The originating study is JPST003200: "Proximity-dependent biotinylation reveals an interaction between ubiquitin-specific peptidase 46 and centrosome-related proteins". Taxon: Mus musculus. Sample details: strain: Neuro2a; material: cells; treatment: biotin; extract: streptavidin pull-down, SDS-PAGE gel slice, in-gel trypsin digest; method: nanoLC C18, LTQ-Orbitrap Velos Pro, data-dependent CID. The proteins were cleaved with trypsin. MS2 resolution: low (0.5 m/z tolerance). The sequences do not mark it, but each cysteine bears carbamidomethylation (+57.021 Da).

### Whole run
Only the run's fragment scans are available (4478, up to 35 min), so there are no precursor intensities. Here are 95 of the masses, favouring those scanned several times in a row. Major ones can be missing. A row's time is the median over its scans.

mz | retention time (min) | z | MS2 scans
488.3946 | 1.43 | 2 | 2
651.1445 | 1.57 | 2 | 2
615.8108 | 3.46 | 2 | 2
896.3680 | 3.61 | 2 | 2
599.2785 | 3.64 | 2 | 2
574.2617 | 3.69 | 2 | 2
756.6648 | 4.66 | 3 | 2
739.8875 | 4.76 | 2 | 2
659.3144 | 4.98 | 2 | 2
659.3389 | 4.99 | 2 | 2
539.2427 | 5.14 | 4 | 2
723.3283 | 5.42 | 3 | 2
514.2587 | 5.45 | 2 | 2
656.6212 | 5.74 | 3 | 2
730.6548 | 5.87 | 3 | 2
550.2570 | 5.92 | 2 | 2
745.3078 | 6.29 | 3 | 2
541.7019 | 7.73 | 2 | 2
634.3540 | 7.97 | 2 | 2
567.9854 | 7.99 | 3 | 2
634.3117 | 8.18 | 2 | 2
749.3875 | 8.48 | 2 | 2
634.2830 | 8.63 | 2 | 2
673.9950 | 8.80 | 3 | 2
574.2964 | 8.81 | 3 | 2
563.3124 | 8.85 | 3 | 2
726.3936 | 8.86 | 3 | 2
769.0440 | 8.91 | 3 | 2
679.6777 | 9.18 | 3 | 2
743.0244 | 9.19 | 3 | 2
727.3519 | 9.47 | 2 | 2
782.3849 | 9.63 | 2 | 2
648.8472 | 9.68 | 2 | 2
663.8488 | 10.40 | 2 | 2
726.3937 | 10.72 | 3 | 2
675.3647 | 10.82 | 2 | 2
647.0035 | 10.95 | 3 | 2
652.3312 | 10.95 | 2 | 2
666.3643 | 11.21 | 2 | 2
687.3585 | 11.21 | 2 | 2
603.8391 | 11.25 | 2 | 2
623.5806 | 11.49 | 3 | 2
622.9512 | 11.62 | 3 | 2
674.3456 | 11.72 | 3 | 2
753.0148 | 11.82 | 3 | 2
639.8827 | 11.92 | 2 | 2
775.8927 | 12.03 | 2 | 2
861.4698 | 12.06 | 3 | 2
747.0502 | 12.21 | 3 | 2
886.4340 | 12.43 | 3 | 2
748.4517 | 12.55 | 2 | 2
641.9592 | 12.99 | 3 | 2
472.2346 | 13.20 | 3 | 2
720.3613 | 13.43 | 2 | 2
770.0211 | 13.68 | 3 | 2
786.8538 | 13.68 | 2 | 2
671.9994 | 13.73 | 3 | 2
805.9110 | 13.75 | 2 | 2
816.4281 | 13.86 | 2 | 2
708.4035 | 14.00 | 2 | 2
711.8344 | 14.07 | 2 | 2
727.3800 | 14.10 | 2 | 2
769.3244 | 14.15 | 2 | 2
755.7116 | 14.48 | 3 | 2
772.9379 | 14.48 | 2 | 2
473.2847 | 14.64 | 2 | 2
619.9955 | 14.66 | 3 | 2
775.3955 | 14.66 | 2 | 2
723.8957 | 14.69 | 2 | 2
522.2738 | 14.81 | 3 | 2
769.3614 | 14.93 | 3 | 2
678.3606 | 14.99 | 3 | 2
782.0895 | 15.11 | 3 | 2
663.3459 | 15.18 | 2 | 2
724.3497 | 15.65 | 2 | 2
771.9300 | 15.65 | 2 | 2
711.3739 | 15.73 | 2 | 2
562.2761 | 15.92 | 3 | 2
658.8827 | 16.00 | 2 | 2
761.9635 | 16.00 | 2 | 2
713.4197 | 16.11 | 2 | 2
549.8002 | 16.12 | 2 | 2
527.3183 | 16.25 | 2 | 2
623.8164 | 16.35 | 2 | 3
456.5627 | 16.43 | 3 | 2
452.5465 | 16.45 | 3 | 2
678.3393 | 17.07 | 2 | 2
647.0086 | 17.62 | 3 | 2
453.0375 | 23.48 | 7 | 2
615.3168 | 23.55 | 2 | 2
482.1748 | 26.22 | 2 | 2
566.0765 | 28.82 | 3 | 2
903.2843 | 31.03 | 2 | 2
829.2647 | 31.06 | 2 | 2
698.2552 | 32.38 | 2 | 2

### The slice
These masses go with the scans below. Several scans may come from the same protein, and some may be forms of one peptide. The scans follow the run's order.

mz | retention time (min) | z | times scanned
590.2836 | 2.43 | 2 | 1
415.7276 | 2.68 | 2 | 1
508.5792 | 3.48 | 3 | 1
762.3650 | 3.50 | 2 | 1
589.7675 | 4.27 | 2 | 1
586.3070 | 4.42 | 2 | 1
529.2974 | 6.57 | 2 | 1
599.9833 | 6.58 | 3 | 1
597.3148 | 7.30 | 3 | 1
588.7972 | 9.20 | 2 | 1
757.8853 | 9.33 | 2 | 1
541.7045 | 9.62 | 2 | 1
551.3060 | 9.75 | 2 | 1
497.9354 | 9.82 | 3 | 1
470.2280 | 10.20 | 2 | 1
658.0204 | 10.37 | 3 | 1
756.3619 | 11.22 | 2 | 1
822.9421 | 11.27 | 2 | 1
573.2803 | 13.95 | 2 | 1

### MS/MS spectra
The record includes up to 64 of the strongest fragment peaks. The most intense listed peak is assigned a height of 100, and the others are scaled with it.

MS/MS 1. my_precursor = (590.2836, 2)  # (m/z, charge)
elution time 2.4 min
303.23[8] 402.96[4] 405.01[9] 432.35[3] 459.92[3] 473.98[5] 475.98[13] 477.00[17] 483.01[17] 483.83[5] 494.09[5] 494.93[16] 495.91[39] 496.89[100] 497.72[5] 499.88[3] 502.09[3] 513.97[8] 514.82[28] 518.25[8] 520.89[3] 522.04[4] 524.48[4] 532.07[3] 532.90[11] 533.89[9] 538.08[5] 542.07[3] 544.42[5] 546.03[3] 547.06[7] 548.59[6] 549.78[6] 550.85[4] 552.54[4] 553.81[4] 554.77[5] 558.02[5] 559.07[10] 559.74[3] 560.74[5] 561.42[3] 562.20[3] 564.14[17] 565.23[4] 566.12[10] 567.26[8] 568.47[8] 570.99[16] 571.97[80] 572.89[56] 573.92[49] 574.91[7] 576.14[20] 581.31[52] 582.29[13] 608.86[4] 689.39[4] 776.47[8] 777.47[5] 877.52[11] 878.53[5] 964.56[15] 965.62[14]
Best match: SQSTSEQEKR - firm
Annotation:
432.35,y3
689.39,y5
776.47,y6
877.52,y7
964.56,y8
483.01,y8++
303.23,b3 or y2
581.31,prec-H2O++
777.47,y6 M+1
878.53,y7 M+1

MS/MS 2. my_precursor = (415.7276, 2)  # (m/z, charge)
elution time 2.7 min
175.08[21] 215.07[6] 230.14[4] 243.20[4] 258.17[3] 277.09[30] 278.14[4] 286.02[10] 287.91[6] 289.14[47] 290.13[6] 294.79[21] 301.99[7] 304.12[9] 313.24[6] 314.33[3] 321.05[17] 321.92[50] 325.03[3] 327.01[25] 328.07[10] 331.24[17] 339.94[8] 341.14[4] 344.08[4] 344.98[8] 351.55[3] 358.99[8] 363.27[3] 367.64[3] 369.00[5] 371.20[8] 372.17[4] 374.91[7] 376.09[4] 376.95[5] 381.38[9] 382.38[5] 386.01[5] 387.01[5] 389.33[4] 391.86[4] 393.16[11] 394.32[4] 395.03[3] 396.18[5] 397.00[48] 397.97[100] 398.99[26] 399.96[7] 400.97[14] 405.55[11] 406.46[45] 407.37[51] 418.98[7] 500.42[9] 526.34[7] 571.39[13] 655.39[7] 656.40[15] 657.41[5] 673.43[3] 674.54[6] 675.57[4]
Best match: LEAGERR - tentative / ELAGERR - speculative
Different peptides fit this precursor.
Annotation (first sequence):
175.08,y1
331.24,y2
294.79,y5++
243.20,b2
371.20,b4
500.42,b5
656.40,b6
313.24,y2-H2O
571.39,y5-NH3
286.02,a3 or y5-H2O++
406.46,prec-H2O++
657.41,b6 M+1

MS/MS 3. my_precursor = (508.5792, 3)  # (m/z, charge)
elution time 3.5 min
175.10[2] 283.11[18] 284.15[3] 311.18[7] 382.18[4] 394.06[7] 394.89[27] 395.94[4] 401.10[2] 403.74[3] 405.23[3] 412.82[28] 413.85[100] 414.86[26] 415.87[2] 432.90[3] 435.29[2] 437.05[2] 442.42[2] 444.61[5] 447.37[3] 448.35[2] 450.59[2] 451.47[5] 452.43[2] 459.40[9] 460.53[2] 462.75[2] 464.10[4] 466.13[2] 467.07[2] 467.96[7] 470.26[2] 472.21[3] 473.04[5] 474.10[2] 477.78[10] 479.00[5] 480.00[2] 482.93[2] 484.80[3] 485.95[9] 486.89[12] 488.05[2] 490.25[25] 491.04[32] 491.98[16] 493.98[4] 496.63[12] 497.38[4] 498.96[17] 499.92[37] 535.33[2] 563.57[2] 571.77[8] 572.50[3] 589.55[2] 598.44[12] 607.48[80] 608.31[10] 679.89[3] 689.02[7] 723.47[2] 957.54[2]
Best match: FYAGKPHSTGSSER - firm
Annotation:
723.47,y7
571.77,y11++
607.48,y12++
689.02,y13++
311.18,b2
382.18,b3
598.44,y12-H2O++
283.11,a2

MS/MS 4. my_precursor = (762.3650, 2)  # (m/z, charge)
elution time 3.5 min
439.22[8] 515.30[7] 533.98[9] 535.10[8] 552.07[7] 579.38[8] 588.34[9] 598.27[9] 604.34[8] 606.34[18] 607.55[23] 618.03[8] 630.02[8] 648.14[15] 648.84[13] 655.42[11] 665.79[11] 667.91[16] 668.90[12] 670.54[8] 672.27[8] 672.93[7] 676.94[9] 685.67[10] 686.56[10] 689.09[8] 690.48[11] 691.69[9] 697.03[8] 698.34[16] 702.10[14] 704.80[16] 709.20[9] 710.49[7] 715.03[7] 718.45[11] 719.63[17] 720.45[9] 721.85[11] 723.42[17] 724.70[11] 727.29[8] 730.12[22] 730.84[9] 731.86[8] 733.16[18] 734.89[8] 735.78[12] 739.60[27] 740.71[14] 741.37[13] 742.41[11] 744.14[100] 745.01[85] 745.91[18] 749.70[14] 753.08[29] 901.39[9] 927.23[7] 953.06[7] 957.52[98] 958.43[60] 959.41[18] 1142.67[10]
Best match: FYAGKPHSTGSSER - firm
Annotation:
723.42,y7
957.52,y9
1142.67,y11
607.55,y12++
439.22,b4
958.43,y9 M+1

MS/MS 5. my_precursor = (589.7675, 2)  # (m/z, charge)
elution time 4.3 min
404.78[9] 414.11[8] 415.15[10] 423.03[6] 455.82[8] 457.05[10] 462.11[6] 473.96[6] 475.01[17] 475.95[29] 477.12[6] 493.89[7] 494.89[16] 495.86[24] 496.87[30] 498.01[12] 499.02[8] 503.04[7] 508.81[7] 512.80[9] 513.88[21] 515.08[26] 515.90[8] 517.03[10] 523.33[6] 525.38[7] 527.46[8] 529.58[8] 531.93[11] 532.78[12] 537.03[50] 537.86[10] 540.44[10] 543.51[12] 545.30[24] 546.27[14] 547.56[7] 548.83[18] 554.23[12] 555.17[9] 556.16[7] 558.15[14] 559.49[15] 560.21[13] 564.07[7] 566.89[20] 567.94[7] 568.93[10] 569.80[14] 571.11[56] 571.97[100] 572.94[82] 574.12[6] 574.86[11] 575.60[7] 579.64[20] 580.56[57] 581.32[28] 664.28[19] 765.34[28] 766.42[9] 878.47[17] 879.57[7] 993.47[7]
Best match: NADLTGDETSR - firm
Annotation:
664.28,y6
765.34,y7
878.47,y8
993.47,y9
532.78,y10++
414.11,b4
515.08,b5
554.23,b6-H2O
580.56,prec-H2O++
515.90,b5 M+1
766.42,y7 M+1
879.57,y8 M+1

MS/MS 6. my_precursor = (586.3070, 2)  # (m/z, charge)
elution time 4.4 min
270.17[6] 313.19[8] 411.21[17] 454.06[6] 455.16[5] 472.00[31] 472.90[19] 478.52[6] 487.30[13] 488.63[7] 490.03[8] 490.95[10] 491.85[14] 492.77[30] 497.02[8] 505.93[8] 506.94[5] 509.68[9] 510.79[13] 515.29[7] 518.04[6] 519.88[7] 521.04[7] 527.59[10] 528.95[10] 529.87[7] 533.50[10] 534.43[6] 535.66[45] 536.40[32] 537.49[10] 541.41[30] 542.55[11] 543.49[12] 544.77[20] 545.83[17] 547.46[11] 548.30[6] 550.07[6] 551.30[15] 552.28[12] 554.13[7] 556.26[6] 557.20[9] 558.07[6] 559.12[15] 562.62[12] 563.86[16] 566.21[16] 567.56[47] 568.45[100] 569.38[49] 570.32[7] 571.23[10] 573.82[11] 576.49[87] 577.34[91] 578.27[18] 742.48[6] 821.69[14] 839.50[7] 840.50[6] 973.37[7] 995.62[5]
Best match: TEHSLLSAGTR - good
Annotation:
535.66,y10++
568.45,b5
839.50,b8
577.34,prec-H2O++
569.38,b5 M+1

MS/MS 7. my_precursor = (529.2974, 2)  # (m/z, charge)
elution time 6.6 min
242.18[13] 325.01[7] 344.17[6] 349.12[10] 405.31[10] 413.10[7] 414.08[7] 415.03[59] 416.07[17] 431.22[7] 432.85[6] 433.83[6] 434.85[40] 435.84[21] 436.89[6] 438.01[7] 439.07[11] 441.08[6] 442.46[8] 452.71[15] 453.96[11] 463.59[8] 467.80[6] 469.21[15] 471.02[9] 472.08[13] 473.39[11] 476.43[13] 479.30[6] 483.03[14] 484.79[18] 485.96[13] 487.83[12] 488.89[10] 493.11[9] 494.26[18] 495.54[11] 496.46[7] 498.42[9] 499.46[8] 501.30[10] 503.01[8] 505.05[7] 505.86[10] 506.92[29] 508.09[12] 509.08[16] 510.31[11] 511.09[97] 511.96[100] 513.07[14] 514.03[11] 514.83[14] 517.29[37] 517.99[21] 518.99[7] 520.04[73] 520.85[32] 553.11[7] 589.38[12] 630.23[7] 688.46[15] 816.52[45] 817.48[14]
Best match: LQQVLAEEK - good
Annotation:
405.31,y3
476.43,y4
589.38,y5
688.46,y6
816.52,y7
242.18,b2
469.21,b4
520.04,prec-H2O++
817.48,y7 M+1

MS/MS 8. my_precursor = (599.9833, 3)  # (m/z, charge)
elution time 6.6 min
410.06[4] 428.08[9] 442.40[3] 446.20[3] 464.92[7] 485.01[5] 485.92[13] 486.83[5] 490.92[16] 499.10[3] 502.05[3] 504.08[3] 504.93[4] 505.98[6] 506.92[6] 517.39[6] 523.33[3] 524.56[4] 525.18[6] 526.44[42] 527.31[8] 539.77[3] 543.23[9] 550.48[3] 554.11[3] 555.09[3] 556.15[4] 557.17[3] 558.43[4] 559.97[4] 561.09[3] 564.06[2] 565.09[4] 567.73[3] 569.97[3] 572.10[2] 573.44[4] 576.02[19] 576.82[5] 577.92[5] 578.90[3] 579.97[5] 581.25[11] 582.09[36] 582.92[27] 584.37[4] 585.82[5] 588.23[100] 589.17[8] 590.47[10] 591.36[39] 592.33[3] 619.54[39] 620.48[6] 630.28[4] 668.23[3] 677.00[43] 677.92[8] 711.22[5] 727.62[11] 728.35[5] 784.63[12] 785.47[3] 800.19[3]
Best match: ETNTDSVAPSPTVVRPK - firm
Annotation:
490.92,y9++
526.44,y10++
576.02,y11++
619.54,y12++
677.00,y13++
727.62,y14++
784.63,y15++
446.20,b4
428.08,b4-H2O
543.23,b5-H2O

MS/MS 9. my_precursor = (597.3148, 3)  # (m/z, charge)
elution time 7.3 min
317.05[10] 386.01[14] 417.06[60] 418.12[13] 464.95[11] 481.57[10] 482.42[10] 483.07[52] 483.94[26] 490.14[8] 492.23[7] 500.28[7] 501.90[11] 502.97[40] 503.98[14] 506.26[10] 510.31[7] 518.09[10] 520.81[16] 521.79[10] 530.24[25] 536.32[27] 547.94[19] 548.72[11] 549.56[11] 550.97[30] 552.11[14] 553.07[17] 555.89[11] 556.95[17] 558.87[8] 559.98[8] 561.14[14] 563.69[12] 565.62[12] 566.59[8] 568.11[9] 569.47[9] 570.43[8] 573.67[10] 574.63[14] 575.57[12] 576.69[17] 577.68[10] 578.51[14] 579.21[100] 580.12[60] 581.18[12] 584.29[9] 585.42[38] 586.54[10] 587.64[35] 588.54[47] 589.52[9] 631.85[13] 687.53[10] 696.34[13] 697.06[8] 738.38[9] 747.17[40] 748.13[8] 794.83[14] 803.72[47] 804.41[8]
Best match: AIITEDGKVNGVTESTR - firm
Annotation:
492.23,y4
574.63,y11++
631.85,y12++
696.34,y13++
747.17,y14++
803.72,y15++
510.31,b5-H2O
500.28,a5

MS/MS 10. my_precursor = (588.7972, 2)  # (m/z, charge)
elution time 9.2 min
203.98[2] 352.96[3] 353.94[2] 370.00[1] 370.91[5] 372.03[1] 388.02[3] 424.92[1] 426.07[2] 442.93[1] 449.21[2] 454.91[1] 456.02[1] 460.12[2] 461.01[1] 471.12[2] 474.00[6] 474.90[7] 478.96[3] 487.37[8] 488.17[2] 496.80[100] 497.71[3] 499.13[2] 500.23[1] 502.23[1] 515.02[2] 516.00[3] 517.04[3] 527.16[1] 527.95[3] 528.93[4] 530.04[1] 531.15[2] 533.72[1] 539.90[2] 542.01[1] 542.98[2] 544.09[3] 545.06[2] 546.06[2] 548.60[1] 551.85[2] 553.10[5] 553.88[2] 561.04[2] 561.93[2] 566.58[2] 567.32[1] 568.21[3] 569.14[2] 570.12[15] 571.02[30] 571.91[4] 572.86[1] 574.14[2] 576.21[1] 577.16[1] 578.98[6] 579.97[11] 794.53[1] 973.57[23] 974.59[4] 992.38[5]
Best match: AIPTTIMNCR - good
Annotation:
992.38,y8
496.80,y8++
579.97,prec-H2O++

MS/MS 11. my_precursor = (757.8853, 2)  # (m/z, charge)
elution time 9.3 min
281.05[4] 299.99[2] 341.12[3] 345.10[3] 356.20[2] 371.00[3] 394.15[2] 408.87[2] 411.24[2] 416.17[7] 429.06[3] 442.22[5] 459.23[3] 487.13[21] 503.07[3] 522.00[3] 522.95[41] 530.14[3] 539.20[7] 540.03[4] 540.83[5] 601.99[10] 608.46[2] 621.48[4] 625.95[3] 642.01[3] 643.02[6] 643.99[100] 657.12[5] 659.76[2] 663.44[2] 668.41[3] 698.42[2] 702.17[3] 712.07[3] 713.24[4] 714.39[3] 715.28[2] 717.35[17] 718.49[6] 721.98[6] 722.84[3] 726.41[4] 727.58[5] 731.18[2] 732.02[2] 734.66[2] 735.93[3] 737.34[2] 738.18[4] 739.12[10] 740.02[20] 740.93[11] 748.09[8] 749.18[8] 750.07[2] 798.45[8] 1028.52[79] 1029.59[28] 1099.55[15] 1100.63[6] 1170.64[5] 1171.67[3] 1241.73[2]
Best match: AMAAAAPDVPLSTSGR - firm
Annotation:
717.35,y7
1028.52,y10
1099.55,y11
1170.64,y12
1241.73,y13
345.10,b4
416.17,b5
487.13,b6
459.23,a6
749.18,prec-H2O++
718.49,y7 M+1
1029.59,y10 M+1
1100.63,y11 M+1
1171.67,y12 M+1

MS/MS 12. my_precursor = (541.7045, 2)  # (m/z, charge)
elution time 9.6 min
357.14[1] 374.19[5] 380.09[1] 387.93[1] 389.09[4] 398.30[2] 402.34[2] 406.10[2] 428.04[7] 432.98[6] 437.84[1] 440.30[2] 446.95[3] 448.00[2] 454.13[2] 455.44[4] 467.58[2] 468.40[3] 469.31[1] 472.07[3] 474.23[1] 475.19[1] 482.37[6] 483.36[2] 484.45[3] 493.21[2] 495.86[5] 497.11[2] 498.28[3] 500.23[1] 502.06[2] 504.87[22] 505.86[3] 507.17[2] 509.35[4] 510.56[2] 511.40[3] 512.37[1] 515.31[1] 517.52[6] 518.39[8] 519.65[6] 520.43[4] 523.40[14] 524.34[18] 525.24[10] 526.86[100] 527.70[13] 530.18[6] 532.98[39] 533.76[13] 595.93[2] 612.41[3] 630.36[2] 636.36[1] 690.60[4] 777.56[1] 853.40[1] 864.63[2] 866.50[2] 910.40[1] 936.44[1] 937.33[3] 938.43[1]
Best match: unassigned

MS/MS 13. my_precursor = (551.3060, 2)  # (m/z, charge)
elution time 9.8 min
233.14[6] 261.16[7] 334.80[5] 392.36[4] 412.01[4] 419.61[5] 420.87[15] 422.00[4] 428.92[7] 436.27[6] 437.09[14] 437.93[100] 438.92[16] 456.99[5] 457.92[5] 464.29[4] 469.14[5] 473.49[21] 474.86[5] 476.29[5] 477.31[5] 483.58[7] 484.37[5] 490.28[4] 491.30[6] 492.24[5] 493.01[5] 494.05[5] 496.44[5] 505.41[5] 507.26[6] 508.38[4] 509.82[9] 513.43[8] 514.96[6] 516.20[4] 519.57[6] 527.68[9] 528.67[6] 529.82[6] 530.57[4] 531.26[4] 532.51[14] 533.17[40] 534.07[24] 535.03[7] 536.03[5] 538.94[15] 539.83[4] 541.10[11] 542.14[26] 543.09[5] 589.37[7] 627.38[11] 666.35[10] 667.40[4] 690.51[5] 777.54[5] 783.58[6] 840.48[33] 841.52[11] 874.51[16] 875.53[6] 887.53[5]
Best match: VGAPSTGPFLR - firm
Annotation:
532.51,y4
589.37,y5
690.51,y6
777.54,y7
874.51,y8
437.93,y8++
473.49,y9++
513.43,b6
875.53,y8 M+1

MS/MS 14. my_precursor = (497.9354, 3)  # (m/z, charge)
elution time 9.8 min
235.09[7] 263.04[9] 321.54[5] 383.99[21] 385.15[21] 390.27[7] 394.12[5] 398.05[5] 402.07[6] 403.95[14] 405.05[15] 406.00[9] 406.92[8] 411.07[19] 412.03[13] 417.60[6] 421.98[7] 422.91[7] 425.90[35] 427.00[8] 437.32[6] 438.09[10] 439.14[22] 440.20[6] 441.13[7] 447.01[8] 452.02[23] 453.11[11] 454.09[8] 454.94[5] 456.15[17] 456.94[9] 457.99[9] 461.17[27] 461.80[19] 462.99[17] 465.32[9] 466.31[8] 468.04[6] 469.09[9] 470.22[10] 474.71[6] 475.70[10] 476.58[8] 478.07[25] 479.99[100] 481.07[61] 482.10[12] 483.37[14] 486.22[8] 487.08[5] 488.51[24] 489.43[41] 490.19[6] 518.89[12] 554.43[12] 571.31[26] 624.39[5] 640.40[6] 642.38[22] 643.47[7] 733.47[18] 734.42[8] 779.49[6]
Best match: SHNVIEVAADAPLR - firm
Annotation:
385.15,y3
456.15,y4
571.31,y5
642.38,y6
469.09,y13+++
438.09,b4
779.49,b7
390.27,b7++
425.90,b8++
461.17,b9++
554.43,b11++
624.39,y6-H2O
518.89,b10++ or y10-H2O++
643.47,y6 M+1

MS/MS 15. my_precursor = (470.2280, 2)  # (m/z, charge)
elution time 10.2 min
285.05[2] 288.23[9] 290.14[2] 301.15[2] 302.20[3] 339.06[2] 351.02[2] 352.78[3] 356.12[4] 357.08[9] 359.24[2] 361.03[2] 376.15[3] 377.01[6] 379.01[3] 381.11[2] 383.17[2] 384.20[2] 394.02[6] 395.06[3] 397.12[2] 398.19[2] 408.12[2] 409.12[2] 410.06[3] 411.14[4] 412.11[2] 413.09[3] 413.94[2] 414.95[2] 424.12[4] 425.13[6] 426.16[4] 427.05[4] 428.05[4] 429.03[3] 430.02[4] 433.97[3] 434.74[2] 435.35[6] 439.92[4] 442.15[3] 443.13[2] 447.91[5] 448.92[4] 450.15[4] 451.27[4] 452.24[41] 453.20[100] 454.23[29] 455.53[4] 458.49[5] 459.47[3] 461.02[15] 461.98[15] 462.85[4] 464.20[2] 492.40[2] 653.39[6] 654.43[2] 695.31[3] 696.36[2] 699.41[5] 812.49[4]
Best match: unassigned

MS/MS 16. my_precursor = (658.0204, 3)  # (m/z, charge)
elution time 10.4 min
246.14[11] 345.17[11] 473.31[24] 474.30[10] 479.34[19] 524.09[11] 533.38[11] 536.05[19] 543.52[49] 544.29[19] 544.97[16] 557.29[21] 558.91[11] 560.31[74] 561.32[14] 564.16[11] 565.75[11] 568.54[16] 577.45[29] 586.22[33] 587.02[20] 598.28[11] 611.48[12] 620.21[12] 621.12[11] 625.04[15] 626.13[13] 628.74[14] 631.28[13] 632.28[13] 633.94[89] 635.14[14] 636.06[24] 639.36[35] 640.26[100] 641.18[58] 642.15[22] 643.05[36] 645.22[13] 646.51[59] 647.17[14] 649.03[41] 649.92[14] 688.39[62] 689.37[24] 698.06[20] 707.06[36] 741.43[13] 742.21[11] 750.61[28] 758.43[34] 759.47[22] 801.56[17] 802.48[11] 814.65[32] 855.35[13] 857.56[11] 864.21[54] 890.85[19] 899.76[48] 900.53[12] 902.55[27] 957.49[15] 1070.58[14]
Best match: KGDEGTQQLLTLQSQVAR - firm
Annotation:
246.14,y2
345.17,y3
473.31,y4
560.31,y5
688.39,y6
801.56,y7
902.55,y8
628.74,y11++
957.49,b9
479.34,b9++
1070.58,b10
536.05,b10++
586.22,b11++
643.05,b12++
707.06,b13++
750.61,b14++
814.65,b15++
864.21,b16++
899.76,b17++
577.45,b11-H2O++
633.94,b12-H2O++
474.30,y4 M+1
561.32,y5 M+1
689.37,y6 M+1
802.48,y7 M+1

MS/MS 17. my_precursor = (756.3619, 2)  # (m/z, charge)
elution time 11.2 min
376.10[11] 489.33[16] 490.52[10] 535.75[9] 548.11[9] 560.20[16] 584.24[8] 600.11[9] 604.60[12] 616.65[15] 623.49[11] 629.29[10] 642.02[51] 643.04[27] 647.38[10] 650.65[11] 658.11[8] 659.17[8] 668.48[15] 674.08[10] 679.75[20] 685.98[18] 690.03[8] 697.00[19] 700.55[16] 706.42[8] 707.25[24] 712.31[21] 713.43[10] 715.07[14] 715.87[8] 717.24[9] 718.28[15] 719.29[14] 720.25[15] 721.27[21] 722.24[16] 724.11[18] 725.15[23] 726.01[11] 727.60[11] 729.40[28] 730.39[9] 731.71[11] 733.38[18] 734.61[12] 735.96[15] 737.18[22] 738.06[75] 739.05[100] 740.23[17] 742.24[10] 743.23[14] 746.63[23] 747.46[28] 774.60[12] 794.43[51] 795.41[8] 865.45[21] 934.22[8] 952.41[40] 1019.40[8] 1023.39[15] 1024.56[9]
Best match: DIFLASASCDGTVR - firm
Annotation:
707.25,y6
794.43,y7
865.45,y8
952.41,y9
1023.39,y10
376.10,b3
489.33,b4
560.20,b5
647.38,b6
718.28,b7
934.22,y9-H2O
690.03,y13-H2O++
629.29,b6-H2O
747.46,prec-H2O++
795.41,y7 M+1
1024.56,y10 M+1

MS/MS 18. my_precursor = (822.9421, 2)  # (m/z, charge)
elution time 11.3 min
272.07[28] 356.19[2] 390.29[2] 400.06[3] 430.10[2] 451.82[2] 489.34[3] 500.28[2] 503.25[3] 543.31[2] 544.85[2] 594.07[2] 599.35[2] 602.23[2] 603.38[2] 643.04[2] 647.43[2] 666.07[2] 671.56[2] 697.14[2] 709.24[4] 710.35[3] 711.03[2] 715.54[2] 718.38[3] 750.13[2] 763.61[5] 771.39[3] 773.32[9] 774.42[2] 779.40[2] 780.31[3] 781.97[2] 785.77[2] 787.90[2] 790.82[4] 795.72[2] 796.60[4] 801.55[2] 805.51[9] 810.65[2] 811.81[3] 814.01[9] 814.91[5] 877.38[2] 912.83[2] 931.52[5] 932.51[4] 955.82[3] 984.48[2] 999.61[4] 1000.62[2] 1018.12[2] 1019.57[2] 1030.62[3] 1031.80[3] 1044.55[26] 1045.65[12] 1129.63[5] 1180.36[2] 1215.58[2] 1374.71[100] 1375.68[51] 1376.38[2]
Best match: QCQVVVSEATIVGVR - good
Annotation:
543.31,y5
931.52,y9
1030.62,y10
1129.63,y11
801.55,b7
1215.58,b11
272.07,b2-NH3
400.06,b3-NH3
773.32,a7
814.01,prec-H2O++
932.51,y9 M+1

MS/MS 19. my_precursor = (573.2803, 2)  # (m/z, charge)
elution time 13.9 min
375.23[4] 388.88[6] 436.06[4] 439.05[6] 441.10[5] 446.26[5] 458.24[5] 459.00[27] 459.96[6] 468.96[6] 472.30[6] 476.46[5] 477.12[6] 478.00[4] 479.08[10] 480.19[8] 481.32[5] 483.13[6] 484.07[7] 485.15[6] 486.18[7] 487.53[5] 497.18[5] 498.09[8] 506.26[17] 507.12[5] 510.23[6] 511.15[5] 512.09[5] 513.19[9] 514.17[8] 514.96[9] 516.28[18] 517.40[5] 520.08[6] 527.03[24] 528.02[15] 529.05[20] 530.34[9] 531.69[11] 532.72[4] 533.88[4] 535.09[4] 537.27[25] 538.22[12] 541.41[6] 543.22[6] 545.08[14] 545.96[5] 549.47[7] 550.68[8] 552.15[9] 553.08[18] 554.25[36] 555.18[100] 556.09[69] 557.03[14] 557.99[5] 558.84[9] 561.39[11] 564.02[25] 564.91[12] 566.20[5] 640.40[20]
Best match: MNIPALSADDV - tentative
Annotation:
506.26,y5
640.40,b6
507.12,y5 M+1

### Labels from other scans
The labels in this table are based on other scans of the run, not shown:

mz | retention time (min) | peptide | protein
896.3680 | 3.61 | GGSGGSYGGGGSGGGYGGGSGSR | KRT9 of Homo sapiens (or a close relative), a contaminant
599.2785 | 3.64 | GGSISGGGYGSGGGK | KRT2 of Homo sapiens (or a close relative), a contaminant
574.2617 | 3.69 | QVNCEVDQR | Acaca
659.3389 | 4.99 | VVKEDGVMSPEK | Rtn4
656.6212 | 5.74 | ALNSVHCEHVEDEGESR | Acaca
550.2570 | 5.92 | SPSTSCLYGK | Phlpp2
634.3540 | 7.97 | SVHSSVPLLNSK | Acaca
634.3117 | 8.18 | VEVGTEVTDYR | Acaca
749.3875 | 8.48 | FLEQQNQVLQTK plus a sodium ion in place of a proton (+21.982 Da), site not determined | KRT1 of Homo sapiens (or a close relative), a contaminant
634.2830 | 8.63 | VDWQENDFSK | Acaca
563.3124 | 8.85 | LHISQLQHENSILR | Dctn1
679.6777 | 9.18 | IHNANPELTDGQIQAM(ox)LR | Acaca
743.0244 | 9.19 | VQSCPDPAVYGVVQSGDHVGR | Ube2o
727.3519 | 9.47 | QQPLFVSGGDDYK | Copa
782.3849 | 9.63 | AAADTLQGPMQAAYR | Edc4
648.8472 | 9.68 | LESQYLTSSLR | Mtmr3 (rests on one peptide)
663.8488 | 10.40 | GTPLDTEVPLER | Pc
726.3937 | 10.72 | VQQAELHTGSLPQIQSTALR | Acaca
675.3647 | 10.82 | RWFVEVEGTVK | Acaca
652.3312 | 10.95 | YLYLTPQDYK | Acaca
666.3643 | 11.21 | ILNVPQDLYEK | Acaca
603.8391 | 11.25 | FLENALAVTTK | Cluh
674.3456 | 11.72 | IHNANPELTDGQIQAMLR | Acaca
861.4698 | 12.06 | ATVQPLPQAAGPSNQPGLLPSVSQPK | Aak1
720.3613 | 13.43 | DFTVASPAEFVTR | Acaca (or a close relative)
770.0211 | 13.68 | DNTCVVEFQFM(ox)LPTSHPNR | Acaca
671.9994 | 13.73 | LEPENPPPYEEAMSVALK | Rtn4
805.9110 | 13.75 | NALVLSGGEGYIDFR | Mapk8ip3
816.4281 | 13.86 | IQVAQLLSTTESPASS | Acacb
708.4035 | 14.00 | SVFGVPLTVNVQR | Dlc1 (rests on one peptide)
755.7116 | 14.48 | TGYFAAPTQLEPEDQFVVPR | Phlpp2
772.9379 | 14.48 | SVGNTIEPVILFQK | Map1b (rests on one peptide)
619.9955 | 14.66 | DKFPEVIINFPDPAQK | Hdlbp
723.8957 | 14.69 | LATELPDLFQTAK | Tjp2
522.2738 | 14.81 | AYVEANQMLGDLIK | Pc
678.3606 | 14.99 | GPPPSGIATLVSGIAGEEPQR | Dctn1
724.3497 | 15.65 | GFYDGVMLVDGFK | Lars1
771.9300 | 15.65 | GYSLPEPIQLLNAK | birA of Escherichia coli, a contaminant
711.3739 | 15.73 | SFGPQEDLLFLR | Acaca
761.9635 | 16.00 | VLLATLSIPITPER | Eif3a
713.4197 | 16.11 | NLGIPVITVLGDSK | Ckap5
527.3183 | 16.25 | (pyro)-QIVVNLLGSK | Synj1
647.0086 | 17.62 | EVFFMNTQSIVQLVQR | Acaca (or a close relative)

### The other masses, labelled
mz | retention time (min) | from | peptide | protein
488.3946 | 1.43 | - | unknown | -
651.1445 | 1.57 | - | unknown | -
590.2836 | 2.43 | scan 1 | SQSTSEQEKR | Bcr
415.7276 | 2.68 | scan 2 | LEAGERR (only a guess) | -
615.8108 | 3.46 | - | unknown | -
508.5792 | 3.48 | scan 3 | FYAGKPHSTGSSER | Phlpp1
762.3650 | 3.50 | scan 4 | FYAGKPHSTGSSER | Phlpp1
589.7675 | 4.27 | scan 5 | NADLTGDETSR | Yeats2
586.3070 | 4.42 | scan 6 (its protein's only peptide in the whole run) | TEHSLLSAGTR | Trappc10 (rests on one peptide)
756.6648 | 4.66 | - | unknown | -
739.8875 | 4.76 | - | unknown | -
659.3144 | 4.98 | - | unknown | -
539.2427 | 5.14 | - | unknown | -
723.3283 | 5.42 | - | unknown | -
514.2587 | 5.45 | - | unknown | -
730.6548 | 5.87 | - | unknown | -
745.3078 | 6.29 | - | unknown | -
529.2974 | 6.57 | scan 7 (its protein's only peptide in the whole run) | LQQVLAEEK | Abr (rests on one peptide)
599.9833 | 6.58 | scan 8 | ETNTDSVAPSPTVVRPK | Wwc1
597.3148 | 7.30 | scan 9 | AIITEDGKVNGVTESTR | Phlpp1
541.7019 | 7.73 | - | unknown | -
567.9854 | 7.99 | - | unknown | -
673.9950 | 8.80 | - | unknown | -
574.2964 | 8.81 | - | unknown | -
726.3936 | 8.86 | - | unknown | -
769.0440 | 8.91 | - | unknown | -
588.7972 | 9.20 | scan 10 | AIPTTIMNCR | Phlpp1
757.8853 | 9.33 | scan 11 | AMAAAAPDVPLSTSGR | Phlpp1
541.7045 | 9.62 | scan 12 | unknown | -
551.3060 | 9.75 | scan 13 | VGAPSTGPFLR | Wwc1
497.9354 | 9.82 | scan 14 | SHNVIEVAADAPLR | Phlpp1
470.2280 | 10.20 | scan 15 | unknown | -
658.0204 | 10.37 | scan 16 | KGDEGTQQLLTLQSQVAR | Kif7
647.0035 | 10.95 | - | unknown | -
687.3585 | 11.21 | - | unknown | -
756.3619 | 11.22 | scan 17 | DIFLASASCDGTVR | Wdhd1
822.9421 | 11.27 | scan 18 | QCQVVVSEATIVGVR | Bcr
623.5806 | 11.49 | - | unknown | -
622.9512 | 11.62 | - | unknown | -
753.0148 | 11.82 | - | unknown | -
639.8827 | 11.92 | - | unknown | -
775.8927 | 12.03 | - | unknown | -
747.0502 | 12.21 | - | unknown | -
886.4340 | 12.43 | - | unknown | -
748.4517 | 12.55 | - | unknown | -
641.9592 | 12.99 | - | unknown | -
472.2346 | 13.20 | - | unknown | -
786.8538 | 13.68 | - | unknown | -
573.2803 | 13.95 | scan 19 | MNIPALSADDV (uncertain) | Wwc1, if the peptide is right
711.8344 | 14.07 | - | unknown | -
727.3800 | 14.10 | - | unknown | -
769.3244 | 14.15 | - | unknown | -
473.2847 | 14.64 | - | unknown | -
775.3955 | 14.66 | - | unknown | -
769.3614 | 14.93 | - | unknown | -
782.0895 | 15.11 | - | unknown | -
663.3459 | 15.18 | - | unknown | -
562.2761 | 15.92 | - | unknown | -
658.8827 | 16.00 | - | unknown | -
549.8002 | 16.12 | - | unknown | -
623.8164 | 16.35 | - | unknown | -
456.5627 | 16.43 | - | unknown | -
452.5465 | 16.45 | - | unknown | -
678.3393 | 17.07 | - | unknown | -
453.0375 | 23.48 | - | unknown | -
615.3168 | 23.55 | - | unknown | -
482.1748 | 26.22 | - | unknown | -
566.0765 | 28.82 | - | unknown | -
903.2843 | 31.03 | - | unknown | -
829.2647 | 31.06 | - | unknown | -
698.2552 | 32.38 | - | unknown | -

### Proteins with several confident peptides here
- Scans 1 and 18: 2 peptides of Breakpoint cluster region protein (Bcr, Q6PAJ1). These scans cover residues 301-310 and 396-410 of its 1270 residues.
- Scans 3, 4, 9, 10, 11 and 14: 5 peptides of PH domain leucine-rich repeat-containing protein phosphatase 1 (Phlpp1, Q8CHE4). These scans cover residues 399-414, 479-492, 1030-1039, 1280-1296 and 1589-1602 of its 1687 residues.
- Scans 8 and 13: 2 peptides of Protein KIBRA (Wwc1, Q5SXA9). These scans cover residues 882-898 and 902-912 of its 1104 residues. Scan 19 may belong here too.